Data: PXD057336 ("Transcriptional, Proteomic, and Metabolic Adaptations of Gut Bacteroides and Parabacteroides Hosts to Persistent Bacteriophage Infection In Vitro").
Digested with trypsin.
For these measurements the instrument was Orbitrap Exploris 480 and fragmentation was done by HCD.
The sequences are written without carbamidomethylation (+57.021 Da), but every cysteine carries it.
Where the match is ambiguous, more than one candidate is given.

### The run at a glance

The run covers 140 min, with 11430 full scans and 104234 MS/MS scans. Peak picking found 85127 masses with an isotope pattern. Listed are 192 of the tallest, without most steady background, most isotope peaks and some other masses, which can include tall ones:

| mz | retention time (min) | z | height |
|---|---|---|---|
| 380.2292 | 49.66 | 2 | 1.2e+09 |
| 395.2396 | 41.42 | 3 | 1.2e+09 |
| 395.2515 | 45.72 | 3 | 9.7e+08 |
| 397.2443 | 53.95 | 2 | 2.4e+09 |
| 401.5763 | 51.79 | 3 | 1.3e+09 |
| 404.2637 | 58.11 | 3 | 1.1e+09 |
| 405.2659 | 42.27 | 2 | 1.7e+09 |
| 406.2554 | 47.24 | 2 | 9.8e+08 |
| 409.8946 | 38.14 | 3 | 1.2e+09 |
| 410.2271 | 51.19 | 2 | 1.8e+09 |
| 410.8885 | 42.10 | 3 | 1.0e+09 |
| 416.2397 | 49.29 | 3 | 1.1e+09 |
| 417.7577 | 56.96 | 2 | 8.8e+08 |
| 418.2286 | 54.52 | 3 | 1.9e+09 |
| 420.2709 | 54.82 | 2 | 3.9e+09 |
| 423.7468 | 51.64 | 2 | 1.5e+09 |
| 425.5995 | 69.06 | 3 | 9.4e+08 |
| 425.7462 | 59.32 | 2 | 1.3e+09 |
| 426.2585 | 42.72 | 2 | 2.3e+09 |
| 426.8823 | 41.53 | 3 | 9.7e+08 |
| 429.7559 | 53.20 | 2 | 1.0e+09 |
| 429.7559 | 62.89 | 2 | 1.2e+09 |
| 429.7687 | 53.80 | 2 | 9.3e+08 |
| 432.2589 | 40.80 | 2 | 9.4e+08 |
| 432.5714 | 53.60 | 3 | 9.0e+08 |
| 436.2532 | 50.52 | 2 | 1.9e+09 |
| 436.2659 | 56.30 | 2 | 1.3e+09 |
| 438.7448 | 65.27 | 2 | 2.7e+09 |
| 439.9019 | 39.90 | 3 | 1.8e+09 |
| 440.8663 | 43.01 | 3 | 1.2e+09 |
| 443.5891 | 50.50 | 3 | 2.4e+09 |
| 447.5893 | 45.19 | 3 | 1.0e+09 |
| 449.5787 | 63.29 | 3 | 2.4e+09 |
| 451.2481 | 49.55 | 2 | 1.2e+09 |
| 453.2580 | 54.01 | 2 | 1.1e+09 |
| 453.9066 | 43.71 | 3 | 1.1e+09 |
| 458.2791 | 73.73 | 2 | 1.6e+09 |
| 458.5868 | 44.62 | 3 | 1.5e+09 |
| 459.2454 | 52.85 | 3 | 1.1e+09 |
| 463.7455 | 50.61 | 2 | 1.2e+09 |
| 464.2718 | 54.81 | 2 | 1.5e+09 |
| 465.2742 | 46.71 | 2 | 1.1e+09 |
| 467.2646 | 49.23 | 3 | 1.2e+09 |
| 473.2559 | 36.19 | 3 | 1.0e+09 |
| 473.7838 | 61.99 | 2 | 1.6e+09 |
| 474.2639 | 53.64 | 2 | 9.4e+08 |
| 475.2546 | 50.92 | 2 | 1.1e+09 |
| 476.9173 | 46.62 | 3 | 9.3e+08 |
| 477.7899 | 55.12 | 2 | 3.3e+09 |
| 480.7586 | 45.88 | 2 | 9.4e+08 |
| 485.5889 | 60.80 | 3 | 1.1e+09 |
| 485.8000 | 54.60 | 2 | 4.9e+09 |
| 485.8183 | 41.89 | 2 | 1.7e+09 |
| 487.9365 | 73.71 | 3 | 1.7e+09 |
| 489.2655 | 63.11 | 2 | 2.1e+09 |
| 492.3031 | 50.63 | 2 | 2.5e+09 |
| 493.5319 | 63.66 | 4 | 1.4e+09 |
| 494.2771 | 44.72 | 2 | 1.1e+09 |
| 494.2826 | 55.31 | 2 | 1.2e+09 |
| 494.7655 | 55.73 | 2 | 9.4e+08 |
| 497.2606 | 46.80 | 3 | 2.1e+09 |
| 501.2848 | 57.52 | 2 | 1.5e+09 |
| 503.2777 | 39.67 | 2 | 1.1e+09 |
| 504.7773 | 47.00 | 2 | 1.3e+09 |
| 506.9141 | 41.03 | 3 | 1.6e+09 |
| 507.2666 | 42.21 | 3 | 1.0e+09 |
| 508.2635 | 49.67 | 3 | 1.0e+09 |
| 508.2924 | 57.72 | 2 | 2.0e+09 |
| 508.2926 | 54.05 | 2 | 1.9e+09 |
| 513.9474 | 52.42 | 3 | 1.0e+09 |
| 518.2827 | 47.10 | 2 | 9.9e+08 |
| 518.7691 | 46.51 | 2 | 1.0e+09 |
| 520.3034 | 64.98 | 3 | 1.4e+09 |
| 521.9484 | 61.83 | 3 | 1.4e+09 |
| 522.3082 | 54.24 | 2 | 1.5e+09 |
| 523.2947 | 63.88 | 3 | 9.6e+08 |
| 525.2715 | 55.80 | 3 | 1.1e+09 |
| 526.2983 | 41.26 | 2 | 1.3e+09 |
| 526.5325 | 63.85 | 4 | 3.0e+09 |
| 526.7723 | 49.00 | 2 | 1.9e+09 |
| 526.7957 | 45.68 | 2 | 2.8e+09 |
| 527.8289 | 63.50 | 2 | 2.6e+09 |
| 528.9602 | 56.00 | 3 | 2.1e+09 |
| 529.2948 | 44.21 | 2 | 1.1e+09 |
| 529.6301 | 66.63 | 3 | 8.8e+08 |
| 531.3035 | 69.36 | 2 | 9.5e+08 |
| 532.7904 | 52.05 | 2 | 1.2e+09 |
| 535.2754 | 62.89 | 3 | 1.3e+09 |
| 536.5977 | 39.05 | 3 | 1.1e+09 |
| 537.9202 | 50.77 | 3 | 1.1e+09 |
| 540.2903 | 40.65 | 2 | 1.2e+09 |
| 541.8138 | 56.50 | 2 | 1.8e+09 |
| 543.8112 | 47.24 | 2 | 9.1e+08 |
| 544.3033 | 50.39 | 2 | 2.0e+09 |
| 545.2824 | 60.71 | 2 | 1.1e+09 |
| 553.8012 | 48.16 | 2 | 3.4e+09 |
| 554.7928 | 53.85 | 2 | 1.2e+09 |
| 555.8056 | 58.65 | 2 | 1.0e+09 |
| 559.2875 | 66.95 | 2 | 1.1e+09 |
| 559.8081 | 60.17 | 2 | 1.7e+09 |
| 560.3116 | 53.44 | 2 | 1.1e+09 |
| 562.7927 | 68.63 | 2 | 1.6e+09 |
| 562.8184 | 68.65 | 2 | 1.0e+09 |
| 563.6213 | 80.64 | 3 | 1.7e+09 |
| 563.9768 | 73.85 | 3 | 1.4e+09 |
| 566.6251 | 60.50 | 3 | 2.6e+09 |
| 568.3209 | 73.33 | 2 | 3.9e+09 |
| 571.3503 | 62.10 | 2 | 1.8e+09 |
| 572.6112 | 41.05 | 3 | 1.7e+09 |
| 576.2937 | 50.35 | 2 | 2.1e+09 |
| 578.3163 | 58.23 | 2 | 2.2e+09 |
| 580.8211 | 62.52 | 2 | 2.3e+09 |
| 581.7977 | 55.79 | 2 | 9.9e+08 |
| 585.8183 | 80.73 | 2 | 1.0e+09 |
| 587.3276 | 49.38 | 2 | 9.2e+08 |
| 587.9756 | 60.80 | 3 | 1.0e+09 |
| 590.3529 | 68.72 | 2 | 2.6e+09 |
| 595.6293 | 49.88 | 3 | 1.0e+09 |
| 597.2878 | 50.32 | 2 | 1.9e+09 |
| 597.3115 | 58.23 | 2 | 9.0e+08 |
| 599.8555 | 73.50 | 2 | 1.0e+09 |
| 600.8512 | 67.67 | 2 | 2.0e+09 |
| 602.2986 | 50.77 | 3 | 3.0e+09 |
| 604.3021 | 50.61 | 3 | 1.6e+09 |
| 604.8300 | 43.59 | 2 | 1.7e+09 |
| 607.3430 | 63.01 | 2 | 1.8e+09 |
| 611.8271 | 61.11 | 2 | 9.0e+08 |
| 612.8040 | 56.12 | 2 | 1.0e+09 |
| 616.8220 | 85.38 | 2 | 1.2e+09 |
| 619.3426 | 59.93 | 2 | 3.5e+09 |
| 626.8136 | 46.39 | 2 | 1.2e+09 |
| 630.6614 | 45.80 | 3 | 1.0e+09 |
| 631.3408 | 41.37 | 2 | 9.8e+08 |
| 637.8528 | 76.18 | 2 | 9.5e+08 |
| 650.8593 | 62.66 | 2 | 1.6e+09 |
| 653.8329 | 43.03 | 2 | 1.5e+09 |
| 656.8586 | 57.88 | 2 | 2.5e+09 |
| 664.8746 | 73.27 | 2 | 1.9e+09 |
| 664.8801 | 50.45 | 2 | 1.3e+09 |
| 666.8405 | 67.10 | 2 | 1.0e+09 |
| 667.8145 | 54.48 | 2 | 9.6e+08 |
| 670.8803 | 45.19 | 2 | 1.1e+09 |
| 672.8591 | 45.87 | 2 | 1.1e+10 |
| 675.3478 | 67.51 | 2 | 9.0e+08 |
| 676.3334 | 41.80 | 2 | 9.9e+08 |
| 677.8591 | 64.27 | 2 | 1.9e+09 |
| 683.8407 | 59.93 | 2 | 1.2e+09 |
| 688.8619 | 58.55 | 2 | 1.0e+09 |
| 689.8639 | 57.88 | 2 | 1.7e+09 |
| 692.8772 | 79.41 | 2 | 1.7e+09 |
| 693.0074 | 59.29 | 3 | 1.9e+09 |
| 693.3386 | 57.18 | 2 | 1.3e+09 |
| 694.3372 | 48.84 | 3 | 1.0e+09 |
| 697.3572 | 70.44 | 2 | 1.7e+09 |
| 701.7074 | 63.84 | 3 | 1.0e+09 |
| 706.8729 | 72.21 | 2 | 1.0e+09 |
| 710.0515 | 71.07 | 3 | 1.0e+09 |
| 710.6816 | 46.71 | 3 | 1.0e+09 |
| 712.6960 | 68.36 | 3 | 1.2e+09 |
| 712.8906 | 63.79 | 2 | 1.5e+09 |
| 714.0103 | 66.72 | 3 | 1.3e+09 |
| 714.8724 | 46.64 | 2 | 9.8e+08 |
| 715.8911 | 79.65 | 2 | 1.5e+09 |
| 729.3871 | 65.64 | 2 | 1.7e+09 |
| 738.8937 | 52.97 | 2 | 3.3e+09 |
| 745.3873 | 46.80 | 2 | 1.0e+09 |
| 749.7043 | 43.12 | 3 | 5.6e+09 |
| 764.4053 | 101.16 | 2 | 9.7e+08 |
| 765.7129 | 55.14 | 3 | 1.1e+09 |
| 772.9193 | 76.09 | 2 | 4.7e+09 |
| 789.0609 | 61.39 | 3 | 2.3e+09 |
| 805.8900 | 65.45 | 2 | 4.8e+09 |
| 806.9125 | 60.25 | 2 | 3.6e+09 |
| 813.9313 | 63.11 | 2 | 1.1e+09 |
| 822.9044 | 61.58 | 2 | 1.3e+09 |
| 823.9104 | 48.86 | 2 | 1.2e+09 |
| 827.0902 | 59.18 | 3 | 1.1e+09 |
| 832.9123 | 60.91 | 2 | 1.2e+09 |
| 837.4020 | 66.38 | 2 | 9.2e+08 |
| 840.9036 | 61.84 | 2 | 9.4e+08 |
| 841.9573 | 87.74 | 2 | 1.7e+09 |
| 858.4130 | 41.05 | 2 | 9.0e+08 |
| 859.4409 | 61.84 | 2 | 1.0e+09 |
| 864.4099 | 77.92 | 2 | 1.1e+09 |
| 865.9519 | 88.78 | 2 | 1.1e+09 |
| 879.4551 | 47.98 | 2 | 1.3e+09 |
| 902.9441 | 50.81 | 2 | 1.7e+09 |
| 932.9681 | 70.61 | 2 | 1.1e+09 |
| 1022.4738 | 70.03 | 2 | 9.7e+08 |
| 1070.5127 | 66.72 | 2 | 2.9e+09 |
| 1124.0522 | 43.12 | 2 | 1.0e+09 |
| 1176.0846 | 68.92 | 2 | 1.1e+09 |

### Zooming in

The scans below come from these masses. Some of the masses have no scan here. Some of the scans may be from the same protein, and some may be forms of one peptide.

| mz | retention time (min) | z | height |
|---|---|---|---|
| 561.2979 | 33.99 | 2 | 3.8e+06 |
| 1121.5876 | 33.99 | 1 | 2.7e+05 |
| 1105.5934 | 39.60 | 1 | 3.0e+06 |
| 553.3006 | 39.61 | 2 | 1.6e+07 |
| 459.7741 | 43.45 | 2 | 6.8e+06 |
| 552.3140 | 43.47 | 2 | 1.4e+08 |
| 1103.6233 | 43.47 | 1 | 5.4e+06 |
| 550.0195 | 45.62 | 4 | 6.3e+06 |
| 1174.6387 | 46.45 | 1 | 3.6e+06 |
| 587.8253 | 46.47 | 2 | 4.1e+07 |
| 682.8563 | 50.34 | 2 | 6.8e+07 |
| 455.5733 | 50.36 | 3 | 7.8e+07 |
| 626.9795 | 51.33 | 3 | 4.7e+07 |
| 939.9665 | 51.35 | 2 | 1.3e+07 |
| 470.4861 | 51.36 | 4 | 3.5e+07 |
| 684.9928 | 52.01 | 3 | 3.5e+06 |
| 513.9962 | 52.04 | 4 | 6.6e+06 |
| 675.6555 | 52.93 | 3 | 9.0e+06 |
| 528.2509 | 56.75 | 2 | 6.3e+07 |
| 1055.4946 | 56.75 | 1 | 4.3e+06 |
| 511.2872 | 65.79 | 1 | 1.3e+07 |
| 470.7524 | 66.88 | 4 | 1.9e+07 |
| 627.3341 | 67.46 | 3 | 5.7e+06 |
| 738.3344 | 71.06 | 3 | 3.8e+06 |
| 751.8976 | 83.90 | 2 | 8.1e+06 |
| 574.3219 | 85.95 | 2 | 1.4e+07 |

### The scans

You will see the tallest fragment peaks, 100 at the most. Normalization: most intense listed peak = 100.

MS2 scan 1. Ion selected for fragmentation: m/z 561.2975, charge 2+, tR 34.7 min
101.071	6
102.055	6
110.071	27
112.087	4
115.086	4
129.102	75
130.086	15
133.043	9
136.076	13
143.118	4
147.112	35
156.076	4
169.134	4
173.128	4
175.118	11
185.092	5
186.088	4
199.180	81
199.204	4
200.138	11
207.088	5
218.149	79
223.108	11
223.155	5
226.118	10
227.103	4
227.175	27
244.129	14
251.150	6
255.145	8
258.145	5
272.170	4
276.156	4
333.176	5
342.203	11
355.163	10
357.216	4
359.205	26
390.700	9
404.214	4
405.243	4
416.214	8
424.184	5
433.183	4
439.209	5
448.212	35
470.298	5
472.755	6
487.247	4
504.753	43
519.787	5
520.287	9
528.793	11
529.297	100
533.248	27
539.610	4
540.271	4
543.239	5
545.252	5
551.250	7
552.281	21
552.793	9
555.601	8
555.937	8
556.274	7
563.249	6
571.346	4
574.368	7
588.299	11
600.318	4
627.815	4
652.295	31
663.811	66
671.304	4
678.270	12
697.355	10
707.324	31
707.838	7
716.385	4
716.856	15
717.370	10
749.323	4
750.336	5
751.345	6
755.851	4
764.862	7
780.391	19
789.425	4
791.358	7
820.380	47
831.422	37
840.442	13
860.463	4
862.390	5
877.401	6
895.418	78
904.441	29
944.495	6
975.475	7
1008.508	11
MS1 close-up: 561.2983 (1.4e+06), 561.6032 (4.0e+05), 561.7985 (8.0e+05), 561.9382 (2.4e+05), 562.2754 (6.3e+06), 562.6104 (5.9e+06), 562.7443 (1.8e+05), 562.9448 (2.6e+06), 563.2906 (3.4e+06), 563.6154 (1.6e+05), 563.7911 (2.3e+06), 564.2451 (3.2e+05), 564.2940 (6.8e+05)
Top candidate: LLDKTM(+15.99)ADAK
Posterior probability: 99%
Peak identities:
  529.30 precursor-CH4SO^2
  199.18 a2
  218.15 y2
  895.42 y8
  129.10 y1-H2O
  504.75 y9^2
  831.42 y8-CH4SO
  147.11 y1
  448.21 y8^2
  652.30 y6
  904.44 b8
  227.18 b2
  780.39 y7
  130.09 y1-NH3
  244.13 int(DK)
  840.44 b8-CH4SO
  1008.51 y9
  588.30 y6-CH4SO
  342.20 b3
  200.14 y2-H2O
  390.70 y7^2
  416.21 y8-CH4SO^2
  551.25 y5
  975.48 b9
  472.76 y9-CH4SO^2
  877.40 y8-H2O
  470.30 b4
  333.18 y3
  439.21 y8-H2O^2
  404.21 y4
  571.35 b5
  789.43 b7
  487.25 y5-CH4SO

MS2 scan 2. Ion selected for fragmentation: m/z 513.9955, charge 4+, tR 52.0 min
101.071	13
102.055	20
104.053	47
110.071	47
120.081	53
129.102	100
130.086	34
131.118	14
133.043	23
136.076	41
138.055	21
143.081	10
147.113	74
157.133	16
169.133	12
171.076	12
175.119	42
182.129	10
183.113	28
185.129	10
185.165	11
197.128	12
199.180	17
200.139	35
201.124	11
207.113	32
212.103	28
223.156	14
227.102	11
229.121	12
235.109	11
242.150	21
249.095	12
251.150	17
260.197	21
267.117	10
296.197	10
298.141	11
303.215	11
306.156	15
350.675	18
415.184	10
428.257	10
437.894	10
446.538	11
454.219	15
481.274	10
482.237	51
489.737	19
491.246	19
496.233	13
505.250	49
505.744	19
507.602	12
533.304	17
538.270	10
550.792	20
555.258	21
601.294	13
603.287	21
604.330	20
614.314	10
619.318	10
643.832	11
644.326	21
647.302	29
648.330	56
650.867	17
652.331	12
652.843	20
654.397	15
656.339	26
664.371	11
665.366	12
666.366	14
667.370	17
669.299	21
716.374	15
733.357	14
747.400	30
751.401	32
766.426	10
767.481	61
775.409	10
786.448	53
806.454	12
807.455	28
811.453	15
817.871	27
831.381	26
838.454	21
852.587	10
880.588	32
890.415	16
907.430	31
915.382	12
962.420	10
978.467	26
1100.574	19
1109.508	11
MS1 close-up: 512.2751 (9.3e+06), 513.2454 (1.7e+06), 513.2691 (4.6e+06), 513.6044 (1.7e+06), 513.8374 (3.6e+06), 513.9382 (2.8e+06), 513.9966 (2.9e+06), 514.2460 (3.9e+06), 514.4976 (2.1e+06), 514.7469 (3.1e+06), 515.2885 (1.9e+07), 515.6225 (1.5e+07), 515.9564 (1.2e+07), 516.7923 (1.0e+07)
Top candidate: LPAHPEAPMMACVDTEKR
Posterior probability: 99%
Peak identities:
  648.33 y5
  104.05 imm M
  110.07 imm H
  175.12 y1
  907.43 y7
  747.40 y6
  647.30 y17^3
  817.87 y14^2
  978.47 y8
  133.04 imm C(cam)
  669.30 y11^2
  555.26 y9^2
  603.29 int(PAHPEA)
  102.06 imm E
  489.74 y8^2
  533.30 y4
  306.16 int(PAH)
  716.37 b7
  454.22 y7^2
  298.14 int(PEA)
  303.22 y2
  446.54 y11^3
  1109.51 y9

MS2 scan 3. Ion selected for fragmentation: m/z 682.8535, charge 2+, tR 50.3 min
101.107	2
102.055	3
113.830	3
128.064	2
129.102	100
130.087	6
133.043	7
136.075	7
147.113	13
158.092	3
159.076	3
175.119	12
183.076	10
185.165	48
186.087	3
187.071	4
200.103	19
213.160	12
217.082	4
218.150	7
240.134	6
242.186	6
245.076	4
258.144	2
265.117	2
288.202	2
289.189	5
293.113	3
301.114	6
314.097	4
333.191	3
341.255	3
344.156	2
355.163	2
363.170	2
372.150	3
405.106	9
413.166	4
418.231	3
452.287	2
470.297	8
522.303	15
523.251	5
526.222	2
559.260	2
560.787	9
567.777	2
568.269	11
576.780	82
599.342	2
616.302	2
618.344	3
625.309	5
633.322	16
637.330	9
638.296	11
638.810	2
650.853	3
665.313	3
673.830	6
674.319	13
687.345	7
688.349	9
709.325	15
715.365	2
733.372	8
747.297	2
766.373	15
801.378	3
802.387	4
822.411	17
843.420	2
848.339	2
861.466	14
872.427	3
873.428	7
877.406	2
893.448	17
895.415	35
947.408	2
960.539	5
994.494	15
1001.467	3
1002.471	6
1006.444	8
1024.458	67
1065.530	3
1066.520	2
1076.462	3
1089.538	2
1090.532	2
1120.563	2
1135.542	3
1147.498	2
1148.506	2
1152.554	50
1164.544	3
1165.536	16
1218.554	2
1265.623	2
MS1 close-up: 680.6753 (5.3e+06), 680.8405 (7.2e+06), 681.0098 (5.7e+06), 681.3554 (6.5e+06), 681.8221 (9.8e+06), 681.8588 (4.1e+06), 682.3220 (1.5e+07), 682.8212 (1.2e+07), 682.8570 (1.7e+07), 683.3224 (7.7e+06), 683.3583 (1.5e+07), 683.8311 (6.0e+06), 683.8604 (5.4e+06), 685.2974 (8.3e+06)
Top candidate: VIKEEEDSFLR
Posterior probability: 99%
Peak identities:
  576.78 y9^2
  1024.46 y8
  1152.55 y9
  185.17 a2
  895.42 y7
  633.32 y10^2
  766.37 y6
  522.30 y4
  175.12 y1
  213.16 b2
  568.27 y9-NH3^2
  637.33 y5
  470.30 b4
  1006.44 y8-H2O
  242.19 int(IK)
  240.13 int(KE-H2O)
  245.08 int(ED)
  217.08 int(ED-CO)
  102.06 imm E
  158.09 y1-NH3
  341.26 b3
  567.78 y9-H2O^2
  258.14 int(KE)
  877.41 y7-H2O
  452.29 b4-H2O
  599.34 b5
  101.11 imm K
  288.20 y2

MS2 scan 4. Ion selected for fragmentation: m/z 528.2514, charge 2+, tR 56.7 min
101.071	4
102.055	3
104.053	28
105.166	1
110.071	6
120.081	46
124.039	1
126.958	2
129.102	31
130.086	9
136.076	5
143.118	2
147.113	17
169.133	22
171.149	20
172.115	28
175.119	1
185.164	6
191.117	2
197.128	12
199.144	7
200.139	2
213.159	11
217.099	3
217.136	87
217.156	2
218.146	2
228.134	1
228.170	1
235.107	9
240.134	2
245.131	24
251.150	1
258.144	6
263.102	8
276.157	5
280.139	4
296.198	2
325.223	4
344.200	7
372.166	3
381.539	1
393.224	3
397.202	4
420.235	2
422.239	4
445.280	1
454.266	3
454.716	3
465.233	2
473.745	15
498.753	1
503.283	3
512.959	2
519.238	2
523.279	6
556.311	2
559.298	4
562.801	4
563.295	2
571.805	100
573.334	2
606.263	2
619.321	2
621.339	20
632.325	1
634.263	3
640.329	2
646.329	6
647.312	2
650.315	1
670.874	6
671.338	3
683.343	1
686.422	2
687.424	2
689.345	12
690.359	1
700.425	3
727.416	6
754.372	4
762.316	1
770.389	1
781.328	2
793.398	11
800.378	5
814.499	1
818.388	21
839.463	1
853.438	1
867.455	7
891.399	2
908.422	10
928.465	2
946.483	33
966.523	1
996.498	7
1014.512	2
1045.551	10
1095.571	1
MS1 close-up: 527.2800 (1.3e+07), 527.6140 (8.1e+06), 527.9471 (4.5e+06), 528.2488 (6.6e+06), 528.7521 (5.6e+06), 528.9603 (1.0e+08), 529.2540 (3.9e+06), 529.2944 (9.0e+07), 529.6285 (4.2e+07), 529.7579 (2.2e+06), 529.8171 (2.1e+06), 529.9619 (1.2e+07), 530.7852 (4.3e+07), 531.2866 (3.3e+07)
Top candidate: FDFSHFQK
Posterior probability: 99%
Peak identities:
  120.08 imm F
  129.10 y1-H2O
  147.11 y1
  793.40 y6
  908.42 y7
  130.09 y1-NH3
  235.11 a2
  263.10 b2
  646.33 y5
  258.14 y2-NH3
  110.07 imm H
  397.20 y6^2
  101.07 imm Q
  422.24 y3
  559.30 y4
  634.26 b5
  454.72 y7^2
  606.26 a5
  891.40 y7-NH3
  781.33 b6
Looks chimeric with: MIVVPVKEGENIEK, charge 3, m/z 528.96; its peaks: b2 245.13, y2 276.16, b3 344.20, y4 503.28, y5 632.33, y6 689.35, y7 818.39, y8 946.48, y9 1045.55

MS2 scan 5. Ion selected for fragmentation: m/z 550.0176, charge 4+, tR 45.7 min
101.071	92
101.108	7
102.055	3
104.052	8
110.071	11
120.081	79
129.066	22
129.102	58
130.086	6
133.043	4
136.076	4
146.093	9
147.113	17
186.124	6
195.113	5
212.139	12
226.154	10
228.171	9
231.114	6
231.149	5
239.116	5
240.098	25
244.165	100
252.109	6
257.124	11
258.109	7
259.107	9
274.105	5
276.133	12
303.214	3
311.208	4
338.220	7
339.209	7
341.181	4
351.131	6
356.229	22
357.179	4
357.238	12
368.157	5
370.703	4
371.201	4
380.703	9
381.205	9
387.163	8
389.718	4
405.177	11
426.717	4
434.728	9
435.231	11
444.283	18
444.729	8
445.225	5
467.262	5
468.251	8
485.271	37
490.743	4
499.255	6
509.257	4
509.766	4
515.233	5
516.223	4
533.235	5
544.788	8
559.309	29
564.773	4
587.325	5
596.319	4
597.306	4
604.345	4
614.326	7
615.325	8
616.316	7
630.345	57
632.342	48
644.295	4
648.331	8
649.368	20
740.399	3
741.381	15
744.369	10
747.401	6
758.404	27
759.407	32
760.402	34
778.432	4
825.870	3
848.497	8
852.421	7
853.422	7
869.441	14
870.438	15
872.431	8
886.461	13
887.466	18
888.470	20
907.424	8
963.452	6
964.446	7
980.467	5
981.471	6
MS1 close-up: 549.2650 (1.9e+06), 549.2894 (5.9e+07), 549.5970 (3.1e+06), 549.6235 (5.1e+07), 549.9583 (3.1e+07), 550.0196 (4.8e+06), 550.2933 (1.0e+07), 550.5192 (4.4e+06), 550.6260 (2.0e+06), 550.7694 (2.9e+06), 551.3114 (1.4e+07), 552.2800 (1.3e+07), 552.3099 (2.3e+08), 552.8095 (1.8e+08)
Relative to scan 2, the neutral mass is about 144.09 Da heavier. The peaks in common include scan 2's y2, y5, y6 and y7.
Top candidate: KLPAHPEAPM(+15.99)MACVDTEKR
Posterior probability: 60%
Other contenders: KLPAHPEAPMM(+15.99)ACVDTEKR [25%]
Same sequence; the site is what is uncertain.
Peak identities (top candidate):
  110.07 imm H
  104.05 imm M
  648.33 y5
  544.79 b10^2
  907.42 y7
  101.11 a1
  747.40 y6
  133.04 imm C(cam)
  303.21 y2
  102.06 imm E
  825.87 y14^2
Looks chimeric with: KVQEFQQQADSLPK, charge 3, m/z 549.29; its peaks: y1 147.11, b2 228.17, y2 244.17, b3 356.23, y4 444.28, b4 485.27, y5 559.31, y6 630.35, b5 632.34, y7 758.40, b6 760.40, y8 886.46

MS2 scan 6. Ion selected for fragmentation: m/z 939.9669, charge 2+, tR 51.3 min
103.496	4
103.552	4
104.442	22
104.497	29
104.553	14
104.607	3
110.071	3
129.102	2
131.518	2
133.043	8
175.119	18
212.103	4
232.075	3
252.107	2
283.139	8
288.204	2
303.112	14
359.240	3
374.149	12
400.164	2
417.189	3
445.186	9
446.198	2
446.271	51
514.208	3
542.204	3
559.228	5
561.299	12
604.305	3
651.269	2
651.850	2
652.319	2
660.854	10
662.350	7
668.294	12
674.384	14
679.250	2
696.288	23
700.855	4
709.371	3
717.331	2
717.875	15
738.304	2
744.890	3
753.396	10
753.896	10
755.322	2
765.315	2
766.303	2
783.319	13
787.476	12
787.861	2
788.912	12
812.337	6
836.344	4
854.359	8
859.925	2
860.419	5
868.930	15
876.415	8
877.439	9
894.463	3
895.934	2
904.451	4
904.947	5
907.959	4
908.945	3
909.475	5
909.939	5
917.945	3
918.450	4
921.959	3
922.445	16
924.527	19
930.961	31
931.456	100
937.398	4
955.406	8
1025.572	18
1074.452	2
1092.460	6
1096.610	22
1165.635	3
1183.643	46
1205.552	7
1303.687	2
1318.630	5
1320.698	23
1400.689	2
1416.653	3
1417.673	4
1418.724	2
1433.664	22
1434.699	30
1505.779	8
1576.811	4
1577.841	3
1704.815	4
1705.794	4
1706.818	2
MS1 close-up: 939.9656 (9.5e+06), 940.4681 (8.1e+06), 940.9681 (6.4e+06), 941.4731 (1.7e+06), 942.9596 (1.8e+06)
Top candidate: AACAANHSATHLLDSALR
Posterior probability: 99%
Peak identities:
  931.46 precursor-NH3^2
  446.27 y4
  1183.64 y11
  930.96 precursor-H2O^2
  1320.70 y12
  696.29 b7
  1096.61 y10
  1433.66 b14
  924.53 y8
  175.12 y1
  1025.57 y9
  868.93 y16^2
  717.88 y13^2
  674.38 y6
  303.11 b3
  783.32 b8
  561.30 y5
  374.15 b4
  668.29 a7
  788.91 y15^2
  660.85 y12^2
  753.90 y14^2 iso1
  753.40 y14^2
  445.19 b5
  854.36 b9
  1505.78 y14
  133.04 imm C(cam)
  955.41 b10
  1205.55 b12
  1092.46 b11
  904.95 y17^2 iso1
  559.23 b6
  1318.63 b13
  860.42 y16-NH3^2
  836.34 b9-H2O
  904.45 y17^2
  937.40 b10-H2O
  1704.82 b17
  1576.81 y15
  110.07 imm H
  1165.64 y11-H2O
  232.08 int(AC)
  542.20 b6-NH3
  359.24 y3
  417.19 a5
  755.32 a8
  288.20 y2
  787.86 b16-NH3^2
  651.85 y12-H2O^2
  765.32 b8-H2O
  1074.45 b11-H2O
  859.93 y16-H2O^2
  252.11 int(NH)
  895.93 y17-NH3^2
  717.33 b14^2

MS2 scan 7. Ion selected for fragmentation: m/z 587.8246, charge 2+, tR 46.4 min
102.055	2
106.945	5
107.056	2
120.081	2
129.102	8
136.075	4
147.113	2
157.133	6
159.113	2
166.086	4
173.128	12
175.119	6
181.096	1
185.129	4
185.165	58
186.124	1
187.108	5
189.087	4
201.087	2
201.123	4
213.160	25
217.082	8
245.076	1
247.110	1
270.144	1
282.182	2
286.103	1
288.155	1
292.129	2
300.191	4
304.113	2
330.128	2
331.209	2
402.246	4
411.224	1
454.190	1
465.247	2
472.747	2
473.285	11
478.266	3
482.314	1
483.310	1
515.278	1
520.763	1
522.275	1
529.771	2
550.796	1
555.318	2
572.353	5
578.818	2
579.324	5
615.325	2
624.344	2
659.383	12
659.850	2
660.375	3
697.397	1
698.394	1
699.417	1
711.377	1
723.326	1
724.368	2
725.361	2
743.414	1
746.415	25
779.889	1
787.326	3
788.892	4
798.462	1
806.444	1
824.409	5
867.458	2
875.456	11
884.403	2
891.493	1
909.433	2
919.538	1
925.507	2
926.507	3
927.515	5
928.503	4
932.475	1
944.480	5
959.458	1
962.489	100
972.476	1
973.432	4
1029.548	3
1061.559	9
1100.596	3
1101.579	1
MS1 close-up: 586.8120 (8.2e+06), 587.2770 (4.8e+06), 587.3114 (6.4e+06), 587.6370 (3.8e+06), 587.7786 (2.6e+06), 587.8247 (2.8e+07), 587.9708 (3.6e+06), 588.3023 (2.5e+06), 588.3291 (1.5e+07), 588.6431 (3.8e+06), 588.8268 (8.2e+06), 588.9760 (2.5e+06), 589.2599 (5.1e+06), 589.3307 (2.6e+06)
Top candidate: IVSESSVAAGVR
Posterior probability: 99%
Peak identities:
  962.49 y10
  185.17 a2
  213.16 b2
  746.42 y8
  659.38 y7
  473.29 y5
  875.46 y9
  1061.56 y11
  217.08 int(SE)
  175.12 y1
  572.35 y6
  187.11 int(VS)
  944.48 y10-H2O
  402.25 y4
  300.19 b3
  189.09 int(SE-CO)
  159.11 int(VS-CO)
  331.21 y3
  304.11 int(SES)
  578.82 precursor-H2O^2
  282.18 b3-H2O
  102.06 imm E
  472.75 y10-H2O^2
  411.22 b4-H2O
  522.28 y11-H2O^2
  286.10 int(SES-H2O)
Looks chimeric with: IAEEAFATGKQHPSFK, charge 3, m/z 587.63; its peaks: y1 147.11, b2 185.13, y4 478.27, y5 615.33, y8 928.50, y9 1029.55

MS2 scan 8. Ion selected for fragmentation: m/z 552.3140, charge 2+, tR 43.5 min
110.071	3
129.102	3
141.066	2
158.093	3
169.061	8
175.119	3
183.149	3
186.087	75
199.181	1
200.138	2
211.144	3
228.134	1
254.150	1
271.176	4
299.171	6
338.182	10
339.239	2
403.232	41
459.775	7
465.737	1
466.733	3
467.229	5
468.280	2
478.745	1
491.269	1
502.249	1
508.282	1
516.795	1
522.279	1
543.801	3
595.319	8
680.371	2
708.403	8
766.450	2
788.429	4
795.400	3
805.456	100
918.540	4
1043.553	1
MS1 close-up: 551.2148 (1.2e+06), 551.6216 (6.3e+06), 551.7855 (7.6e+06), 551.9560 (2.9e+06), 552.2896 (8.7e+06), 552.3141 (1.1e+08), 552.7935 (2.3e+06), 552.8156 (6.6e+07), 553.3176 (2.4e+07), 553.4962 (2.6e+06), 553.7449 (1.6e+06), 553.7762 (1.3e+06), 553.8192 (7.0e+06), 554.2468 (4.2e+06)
Top candidate: ANIPLKEYR
Posterior probability: 99%
Peak identities:
  805.46 y6
  186.09 b2
  403.23 y6^2
  338.18 y2
  595.32 y4
  708.40 y5
  169.06 b2-NH3
  459.78 y7^2
  299.17 b3
  467.23 y3
  918.54 y7
  788.43 y6-NH3
  271.18 a3
  183.15 int(IP-CO)
  543.80 precursor-NH3^2
  211.14 int(IP)
  175.12 y1
  158.09 a2
  200.14 int(NI-CO)
  766.45 b7
  339.24 int(PLK)
  468.28 int(PLKE)
  516.80 y8^2
  508.28 y8-NH3^2
  228.13 int(NI)

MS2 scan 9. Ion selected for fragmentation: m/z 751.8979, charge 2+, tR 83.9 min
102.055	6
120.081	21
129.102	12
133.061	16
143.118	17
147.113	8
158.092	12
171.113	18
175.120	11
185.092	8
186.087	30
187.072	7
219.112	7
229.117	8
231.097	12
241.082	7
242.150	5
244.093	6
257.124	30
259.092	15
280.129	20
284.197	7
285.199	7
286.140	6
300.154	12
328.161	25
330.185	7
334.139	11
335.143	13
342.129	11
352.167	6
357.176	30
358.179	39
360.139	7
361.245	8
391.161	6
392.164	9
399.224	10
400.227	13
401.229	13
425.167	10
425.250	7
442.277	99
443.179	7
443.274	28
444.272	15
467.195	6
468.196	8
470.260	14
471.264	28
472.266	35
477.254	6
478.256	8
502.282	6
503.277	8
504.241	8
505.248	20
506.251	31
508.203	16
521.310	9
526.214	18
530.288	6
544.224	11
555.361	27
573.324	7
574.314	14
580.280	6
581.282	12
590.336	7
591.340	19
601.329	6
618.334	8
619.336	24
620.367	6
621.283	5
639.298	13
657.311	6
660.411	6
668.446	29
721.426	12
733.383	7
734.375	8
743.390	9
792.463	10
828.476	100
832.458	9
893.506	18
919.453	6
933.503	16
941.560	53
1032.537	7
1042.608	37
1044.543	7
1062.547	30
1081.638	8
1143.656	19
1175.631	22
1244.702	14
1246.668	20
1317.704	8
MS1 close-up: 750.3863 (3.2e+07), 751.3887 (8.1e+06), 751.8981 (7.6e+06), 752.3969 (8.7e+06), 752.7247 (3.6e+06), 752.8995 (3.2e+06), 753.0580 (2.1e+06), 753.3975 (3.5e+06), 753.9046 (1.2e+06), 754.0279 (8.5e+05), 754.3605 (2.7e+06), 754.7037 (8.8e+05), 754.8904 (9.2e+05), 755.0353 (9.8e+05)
Top candidate: NAAAIETGDWITLK
Posterior probability: 99%
Peak identities:
  257.12 b3
  1062.55 y9
  186.09 b2
  328.16 b4
  1175.63 y10
  1246.67 y11
  933.50 y8
  129.10 y1-H2O
  158.09 a2
  832.46 y7
  743.39 precursor-NH3^2
  1317.70 y12
  147.11 y1
  361.25 y3
  1044.54 y9-H2O
  102.06 imm E
  660.41 y5
Looks chimeric with: EETTTLCLIPAVR, charge 2, m/z 751.90; its peaks: y1 175.12, b2 259.09, b3 360.14, y4 442.28, y5 555.36, y6 668.45, y7 828.48, y8 941.56, y9 1042.61, y10 1143.66, y11 1244.70

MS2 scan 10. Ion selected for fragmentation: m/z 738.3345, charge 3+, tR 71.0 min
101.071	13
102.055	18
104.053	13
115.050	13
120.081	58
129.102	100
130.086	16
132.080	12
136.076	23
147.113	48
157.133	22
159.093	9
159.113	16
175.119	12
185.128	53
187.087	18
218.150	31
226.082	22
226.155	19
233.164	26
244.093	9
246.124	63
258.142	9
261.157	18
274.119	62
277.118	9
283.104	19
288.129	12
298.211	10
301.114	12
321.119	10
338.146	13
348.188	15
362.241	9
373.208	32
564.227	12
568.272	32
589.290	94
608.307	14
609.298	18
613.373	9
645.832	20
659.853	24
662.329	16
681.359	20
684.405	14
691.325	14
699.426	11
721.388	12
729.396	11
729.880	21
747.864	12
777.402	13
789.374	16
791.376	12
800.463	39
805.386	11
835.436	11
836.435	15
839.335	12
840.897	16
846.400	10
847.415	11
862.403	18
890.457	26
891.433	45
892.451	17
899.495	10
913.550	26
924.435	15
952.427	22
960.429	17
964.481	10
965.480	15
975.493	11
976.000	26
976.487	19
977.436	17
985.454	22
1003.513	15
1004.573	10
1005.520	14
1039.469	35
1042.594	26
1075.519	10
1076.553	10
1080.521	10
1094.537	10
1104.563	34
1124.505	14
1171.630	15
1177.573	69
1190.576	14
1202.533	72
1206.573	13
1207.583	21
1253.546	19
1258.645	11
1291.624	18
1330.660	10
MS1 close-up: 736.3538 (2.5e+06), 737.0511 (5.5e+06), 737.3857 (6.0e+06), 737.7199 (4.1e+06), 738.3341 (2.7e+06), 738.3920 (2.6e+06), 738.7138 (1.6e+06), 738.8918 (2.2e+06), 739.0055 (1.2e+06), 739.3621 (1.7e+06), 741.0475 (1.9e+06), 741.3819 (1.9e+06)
Top candidate: ENGMTADIKEFDAEMQQQK
Posterior probability: 99%
Peak identities:
  129.10 y1-H2O
  120.08 imm F
  147.11 y1
  985.45 y17^2
  226.08 b2-H2O
  283.10 b3-H2O
  1253.55 y10
  862.40 y7
  102.06 a1
  977.44 y8
  130.09 y1-NH3
  840.90 y14^2
  662.33 y5
  691.33 y11^2
  1124.51 y9
  101.07 imm Q
  104.05 imm M
  301.11 b3
  747.86 y12^2
  791.38 y6
  805.39 y13^2
  244.09 b2
  258.14 y2-NH3
Looks chimeric with: FLKEVCLLNQENIMDSKK, charge 3, m/z 737.05; its peaks: y3 362.24, y5 608.31, y6 721.39, y7 835.44, y8 964.48, y10 1206.57

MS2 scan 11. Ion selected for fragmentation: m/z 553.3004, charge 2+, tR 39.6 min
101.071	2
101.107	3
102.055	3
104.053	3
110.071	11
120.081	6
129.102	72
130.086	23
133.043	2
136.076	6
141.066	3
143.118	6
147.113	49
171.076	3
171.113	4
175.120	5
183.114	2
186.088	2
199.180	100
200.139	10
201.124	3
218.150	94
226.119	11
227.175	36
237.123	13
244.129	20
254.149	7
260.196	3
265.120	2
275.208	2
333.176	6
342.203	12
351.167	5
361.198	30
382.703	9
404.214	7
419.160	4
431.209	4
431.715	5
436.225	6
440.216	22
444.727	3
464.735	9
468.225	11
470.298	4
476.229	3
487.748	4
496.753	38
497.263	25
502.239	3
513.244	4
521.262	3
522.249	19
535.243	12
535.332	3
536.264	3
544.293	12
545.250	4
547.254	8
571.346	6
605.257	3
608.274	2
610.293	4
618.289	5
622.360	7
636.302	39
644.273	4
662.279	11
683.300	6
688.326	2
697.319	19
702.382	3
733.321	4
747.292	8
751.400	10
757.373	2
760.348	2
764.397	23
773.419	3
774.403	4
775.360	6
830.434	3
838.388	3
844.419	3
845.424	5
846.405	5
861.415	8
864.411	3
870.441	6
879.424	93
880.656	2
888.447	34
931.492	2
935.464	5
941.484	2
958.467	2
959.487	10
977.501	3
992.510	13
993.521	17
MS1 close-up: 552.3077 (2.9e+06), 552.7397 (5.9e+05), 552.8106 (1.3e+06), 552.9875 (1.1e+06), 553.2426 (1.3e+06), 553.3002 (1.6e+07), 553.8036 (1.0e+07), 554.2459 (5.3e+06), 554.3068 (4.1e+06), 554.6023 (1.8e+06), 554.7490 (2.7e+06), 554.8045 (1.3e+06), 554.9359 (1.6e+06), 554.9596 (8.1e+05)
Relative to scan 1, this peptide measures about 15.99 Da lighter. Recurring here: that scan's b2, b3, b4, b5, y1, y2, y3 and y4. Shifted by that mass: scan 1's b7 to 773.42, b8 to 888.45, b9 to 959.49, y6 to 636.30, y7 to 764.40.
Top candidate: LLDKTMADAK
Posterior probability: 99%
Peak identities:
  199.18 a2
  218.15 y2
  879.42 y8
  129.10 y1-H2O
  147.11 y1
  636.30 y6
  496.75 y9^2
  227.18 b2
  888.45 b8
  764.40 y7
  130.09 y1-NH3
  440.22 y8^2
  244.13 int(DK)
  992.51 y9
  544.29 precursor-H2O^2
  342.20 b3
  959.49 b9
  200.14 y2-H2O
  382.70 y7^2
  861.42 y8-H2O
  404.21 y4
  571.35 b5
  333.18 y3
  870.44 b8-H2O
  618.29 y6-H2O
  487.75 y9-H2O^2
  470.30 b4
  431.21 y8-H2O^2
  419.16 int(TMAD)
  201.12 y2-NH3
  773.42 b7
  104.05 imm M
  101.11 imm K
  702.38 b6
  444.73 b8^2
  931.49 a9
  941.48 b9-H2O

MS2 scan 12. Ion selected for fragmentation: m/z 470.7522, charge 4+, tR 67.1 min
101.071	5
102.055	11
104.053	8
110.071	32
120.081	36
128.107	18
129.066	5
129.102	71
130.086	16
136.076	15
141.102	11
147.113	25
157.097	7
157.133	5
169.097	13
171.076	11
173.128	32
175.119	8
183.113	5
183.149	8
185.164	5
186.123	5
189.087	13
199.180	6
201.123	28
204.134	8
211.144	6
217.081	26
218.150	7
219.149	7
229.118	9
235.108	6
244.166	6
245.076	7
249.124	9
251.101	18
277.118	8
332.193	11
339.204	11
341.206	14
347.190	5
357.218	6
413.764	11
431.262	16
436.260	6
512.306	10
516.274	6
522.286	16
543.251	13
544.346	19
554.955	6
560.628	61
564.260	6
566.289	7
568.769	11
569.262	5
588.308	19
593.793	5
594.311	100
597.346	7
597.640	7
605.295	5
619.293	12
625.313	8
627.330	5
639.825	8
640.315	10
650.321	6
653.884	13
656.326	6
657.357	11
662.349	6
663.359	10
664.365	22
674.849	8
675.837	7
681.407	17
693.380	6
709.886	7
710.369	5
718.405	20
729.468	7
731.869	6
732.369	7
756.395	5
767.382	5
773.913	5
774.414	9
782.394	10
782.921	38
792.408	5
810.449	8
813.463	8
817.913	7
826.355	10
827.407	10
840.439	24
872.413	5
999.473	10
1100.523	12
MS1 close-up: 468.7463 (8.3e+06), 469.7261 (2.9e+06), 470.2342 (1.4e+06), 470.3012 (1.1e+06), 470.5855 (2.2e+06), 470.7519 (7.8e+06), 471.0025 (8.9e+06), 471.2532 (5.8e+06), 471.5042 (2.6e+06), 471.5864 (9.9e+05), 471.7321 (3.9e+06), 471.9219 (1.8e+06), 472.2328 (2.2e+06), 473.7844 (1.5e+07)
Top candidate: VTDEEIRQVEHLVNAK
Posterior probability: 99%
Peak identities:
  594.31 y15^3
  129.10 y1-H2O
  560.63 y14^3
  782.92 y13^2
  110.07 imm H
  173.13 a2
  201.12 b2
  217.08 int(TD)
  147.11 y1
  840.44 y14^2
  718.41 y12^2
  544.35 y5
  681.41 y6
  522.29 y13^3
  431.26 y4
  130.09 y1-NH3
  341.21 y6^2
  189.09 int(TD-CO)
  653.88 y11^2
  102.06 imm E
  332.19 y3
  229.12 int(VE)
  774.41 y13-NH3^2
  810.45 y7
  709.89 y12-NH3^2
  597.35 y10^2
  218.15 y2
  245.08 int(DE)
  436.26 y11^3
  554.96 b14^3
  183.11 b2-H2O
  773.91 y13-H2O^2
  101.07 imm Q
  627.33 precursor^3

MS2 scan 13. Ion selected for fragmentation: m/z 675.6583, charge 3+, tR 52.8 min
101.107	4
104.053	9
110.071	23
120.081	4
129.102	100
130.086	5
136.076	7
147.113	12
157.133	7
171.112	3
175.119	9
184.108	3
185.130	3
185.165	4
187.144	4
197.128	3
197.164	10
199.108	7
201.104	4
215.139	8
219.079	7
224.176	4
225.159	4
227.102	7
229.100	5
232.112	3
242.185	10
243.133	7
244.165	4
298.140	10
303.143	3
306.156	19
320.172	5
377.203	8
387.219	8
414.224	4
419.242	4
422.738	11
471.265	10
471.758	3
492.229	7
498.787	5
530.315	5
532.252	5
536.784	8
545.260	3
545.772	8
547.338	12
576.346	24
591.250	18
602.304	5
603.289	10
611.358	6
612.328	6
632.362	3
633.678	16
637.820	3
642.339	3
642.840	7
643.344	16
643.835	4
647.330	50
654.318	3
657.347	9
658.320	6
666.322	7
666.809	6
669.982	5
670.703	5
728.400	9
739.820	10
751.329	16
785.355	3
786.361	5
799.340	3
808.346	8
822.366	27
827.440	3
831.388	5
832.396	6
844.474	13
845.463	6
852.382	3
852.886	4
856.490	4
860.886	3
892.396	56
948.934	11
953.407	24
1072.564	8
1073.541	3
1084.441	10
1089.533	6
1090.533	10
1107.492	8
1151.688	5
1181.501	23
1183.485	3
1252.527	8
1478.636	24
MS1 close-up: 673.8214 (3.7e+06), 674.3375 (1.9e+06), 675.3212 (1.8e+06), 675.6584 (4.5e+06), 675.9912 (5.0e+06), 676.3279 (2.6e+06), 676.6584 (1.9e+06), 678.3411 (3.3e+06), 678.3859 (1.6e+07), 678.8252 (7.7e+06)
Top candidate: KLPAHPEAPMMACVDTEK
Posterior probability: 99%
Peak identities:
  129.10 y1-H2O
  892.40 y16^2
  822.37 y7
  953.41 y8
  1478.64 y13
  1181.50 y10
  110.07 imm H
  306.16 int(PAH)
  591.25 y10^2
  751.33 y6
  844.47 b8
  147.11 y1
  547.34 b5
  948.93 y17^2
  422.74 b8^2
  471.27 b9^2
  298.14 int(PEA)
  603.29 int(PAHPEA)
  242.19 b2
  739.82 y13^2
  1084.44 y9
  104.05 imm M
  1072.56 b10
  1252.53 y11
  377.20 y3
  387.22 b7^2
  808.35 y14^2
  536.78 b10^2
  199.11 int(PE-CO)
  492.23 y4
  227.10 int(PE)
  530.32 b5-NH3
  130.09 y1-NH3
  602.30 b11^2
  532.25 int(PAHPE)
  669.98 precursor-NH3^3
  229.10 int(PM)
  414.22 b8-NH3^2
  419.24 int(LPAH)
  224.18 b2-H2O
  101.11 a1
  201.10 int(PM-CO)
  225.16 b2-NH3
  827.44 b8-NH3
  799.34 y14-H2O^2
  637.82 b12^2
  197.13 b4-NH3^2

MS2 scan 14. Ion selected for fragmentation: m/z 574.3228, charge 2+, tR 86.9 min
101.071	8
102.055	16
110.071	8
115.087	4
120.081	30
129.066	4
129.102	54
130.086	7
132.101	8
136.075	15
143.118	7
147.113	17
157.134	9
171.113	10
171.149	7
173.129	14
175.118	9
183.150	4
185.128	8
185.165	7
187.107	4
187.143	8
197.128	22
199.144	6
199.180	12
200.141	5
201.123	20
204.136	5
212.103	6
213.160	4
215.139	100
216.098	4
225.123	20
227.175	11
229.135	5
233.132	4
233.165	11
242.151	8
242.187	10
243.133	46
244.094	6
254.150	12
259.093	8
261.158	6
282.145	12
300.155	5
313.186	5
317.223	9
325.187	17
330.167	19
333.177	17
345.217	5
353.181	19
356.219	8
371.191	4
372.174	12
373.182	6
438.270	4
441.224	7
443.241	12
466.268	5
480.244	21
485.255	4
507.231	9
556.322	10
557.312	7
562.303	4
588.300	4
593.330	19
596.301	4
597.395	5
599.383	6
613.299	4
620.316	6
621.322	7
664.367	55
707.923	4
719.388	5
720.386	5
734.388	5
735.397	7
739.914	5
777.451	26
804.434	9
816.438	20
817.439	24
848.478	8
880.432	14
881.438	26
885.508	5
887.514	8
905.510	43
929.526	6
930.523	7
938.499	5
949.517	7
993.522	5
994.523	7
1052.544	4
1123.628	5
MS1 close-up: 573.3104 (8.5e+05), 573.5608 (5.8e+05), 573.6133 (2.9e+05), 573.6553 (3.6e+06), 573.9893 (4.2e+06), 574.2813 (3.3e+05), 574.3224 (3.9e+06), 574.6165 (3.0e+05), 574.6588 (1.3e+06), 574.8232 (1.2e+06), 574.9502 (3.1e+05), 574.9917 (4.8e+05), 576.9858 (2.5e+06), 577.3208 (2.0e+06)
Top candidate: ELGAIALFGEK
Posterior probability: 99%
Peak identities:
  215.14 a2
  664.37 y6
  129.10 y1-H2O
  243.13 b2
  905.51 y9
  120.08 imm F
  777.45 y7
  480.24 y4
  225.12 b2-H2O
  353.18 b4-H2O
  593.33 y5
  333.18 y3
  147.11 y1
  102.06 a1
  282.15 b3-H2O
  233.17 int(LF-CO)
  171.11 int(LG)
  157.13 int(AI-CO)
  185.13 int(AI)
  242.15 int(LGA)
  101.07 int(GA-CO)
  848.48 y8
  130.09 y1-NH3
  143.12 int(LG-CO)
  261.16 int(LF)
  300.16 b3
  466.27 b5-H2O
  313.19 int(GAIA)
  129.07 int(GA)
  371.19 b4
Looks chimeric with: IEELIKLPYLANM(+15.99)R, charge 3, m/z 573.65; its peaks: y1 175.12, b3 372.17, y4 507.23, y5 620.32, y7 880.43, y8 993.52

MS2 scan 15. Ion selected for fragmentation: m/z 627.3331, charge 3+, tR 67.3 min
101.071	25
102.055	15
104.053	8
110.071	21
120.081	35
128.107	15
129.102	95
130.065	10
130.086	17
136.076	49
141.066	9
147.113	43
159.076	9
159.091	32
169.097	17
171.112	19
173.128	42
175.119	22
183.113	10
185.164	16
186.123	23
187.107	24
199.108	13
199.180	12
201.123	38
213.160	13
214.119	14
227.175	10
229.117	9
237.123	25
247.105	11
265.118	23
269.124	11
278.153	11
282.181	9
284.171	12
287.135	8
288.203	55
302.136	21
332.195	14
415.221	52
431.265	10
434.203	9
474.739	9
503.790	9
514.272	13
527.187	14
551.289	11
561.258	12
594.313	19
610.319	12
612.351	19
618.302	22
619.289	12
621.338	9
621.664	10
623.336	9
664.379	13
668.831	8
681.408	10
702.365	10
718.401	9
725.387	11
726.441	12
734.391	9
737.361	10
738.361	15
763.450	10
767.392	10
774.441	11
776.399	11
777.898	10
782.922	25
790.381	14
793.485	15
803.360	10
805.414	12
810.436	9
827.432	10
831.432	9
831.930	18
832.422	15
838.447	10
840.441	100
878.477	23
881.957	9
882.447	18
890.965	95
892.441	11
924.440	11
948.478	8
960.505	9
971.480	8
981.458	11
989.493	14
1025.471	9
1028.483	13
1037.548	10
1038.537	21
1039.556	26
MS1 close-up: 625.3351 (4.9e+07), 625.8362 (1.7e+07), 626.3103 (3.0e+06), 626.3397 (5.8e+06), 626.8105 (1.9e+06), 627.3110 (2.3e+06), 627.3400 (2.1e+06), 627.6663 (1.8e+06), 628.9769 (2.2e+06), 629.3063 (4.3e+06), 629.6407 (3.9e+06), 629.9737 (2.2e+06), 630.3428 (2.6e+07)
Same neutral mass as scan 12, at another charge and at about the same time. Shared peaks include scan 12's y3, y4, y6, y7, y12^2, y13^2, y14^2 and y15^3.
Top candidate: VTDEEIRQVEHLVNAK
Posterior probability: 99%
Peak identities:
  840.44 y14^2
  890.97 y15^2
  129.10 y1-H2O
  147.11 y1
  173.13 a2
  201.12 b2
  101.07 imm Q
  782.92 y13^2
  110.07 imm H
  594.31 y15^3
  882.45 y15-NH3^2
  831.93 b14^2
  130.09 y1-NH3
  102.06 imm E
  332.20 y3
  664.38 y6-NH3
  681.41 y6
  431.27 y4
  621.66 precursor-NH3^3
  183.11 b2-H2O
  718.40 y12^2
  881.96 y15-H2O^2
  621.34 precursor-H2O^3
  831.43 y14-H2O^2
  810.44 y7
  668.83 b11^2
  971.48 b8

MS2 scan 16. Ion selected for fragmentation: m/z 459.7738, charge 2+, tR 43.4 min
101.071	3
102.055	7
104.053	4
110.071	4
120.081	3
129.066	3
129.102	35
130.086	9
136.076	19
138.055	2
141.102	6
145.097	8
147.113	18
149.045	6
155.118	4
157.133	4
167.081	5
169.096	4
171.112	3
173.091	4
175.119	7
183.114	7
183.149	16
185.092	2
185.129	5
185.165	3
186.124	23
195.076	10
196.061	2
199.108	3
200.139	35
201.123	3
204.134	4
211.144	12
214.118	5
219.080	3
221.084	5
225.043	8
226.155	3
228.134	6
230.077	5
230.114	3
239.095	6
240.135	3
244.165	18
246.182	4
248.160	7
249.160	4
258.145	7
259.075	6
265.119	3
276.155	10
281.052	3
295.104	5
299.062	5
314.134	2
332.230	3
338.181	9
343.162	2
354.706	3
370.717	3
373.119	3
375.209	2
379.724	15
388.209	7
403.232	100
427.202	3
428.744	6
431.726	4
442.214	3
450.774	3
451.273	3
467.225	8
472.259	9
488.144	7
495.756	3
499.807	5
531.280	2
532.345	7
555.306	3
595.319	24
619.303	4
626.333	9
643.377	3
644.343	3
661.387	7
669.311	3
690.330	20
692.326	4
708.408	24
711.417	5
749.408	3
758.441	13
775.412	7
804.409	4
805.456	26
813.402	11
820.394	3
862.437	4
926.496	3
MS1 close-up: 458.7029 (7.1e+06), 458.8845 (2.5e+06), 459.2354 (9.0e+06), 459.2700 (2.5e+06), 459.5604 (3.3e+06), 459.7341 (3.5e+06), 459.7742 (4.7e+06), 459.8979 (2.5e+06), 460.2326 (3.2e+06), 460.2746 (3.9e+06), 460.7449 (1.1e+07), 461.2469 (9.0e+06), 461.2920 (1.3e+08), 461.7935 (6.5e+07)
Compared with scan 8, this peptide measures about 185.08 Da lighter. The two peak together, so the shorter may have broken off the longer in the ion source. Shared peaks include scan 8's y1, y2, y3, y4, y5, y6 and y6^2.
Top candidate: IPLKEYR
Posterior probability: 99%
Peak identities:
  403.23 y6^2
  805.46 y6
  708.41 y5
  595.32 y4
  136.08 imm Y
  183.15 a2
  211.14 b2
  338.18 y2
  467.23 y3
  175.12 y1
  102.06 imm E
  354.71 y5^2

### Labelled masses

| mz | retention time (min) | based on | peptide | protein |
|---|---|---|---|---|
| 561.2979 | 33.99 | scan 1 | LLDKTM(+15.99)ADAK | alaS |
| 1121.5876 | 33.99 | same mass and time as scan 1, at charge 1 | LLDKTM(+15.99)ADAK | alaS |
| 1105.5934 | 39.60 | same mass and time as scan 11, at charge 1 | LLDKTMADAK | alaS |
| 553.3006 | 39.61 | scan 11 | LLDKTMADAK | alaS |
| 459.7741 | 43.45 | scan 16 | IPLKEYR | alaS |
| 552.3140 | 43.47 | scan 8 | ANIPLKEYR | alaS |
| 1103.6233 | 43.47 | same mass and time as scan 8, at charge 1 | ANIPLKEYR | alaS |
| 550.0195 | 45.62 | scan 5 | KLPAHPEAPM(+15.99)MACVDTEKR (site uncertain) | alaS |
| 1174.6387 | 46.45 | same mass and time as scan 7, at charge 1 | IVSESSVAAGVR | alaS |
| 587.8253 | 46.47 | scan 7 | IVSESSVAAGVR | alaS |
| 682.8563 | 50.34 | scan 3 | VIKEEEDSFLR | alaS |
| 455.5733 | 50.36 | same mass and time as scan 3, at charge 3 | VIKEEEDSFLR | alaS |
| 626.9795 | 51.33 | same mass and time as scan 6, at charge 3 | AACAANHSATHLLDSALR | alaS |
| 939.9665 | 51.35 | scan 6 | AACAANHSATHLLDSALR | alaS |
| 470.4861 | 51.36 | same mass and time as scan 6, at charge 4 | AACAANHSATHLLDSALR | alaS |
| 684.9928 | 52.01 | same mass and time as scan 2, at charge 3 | LPAHPEAPMMACVDTEKR | alaS |
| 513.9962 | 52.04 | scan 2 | LPAHPEAPMMACVDTEKR | alaS |
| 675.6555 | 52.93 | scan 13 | KLPAHPEAPMMACVDTEK | alaS |
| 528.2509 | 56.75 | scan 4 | FDFSHFQK | alaS |
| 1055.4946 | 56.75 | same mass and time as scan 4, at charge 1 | FDFSHFQK | alaS |
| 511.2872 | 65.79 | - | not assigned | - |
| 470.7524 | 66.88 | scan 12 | VTDEEIRQVEHLVNAK | alaS |
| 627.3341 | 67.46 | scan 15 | VTDEEIRQVEHLVNAK | alaS |
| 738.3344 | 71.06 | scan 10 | ENGMTADIKEFDAEMQQQK | alaS |
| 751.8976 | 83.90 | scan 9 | NAAAIETGDWITLK | alaS |
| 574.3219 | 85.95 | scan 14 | ELGAIALFGEK | alaS |

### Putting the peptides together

- Scans 1, 2, 3, 4, 5, 6, 7, 8, 9, 10, 11, 12, 13, 14, 15 and 16: 14 peptides of Alanine--tRNA ligase (alaS, A0AAQ0LNU2, Bacteroides intestinalis). These scans cover residues 363-373, 381-390, 422-440, 445-458, 538-574, 595-618, 621-629, 638-648 and 681-692 of its 872 residues.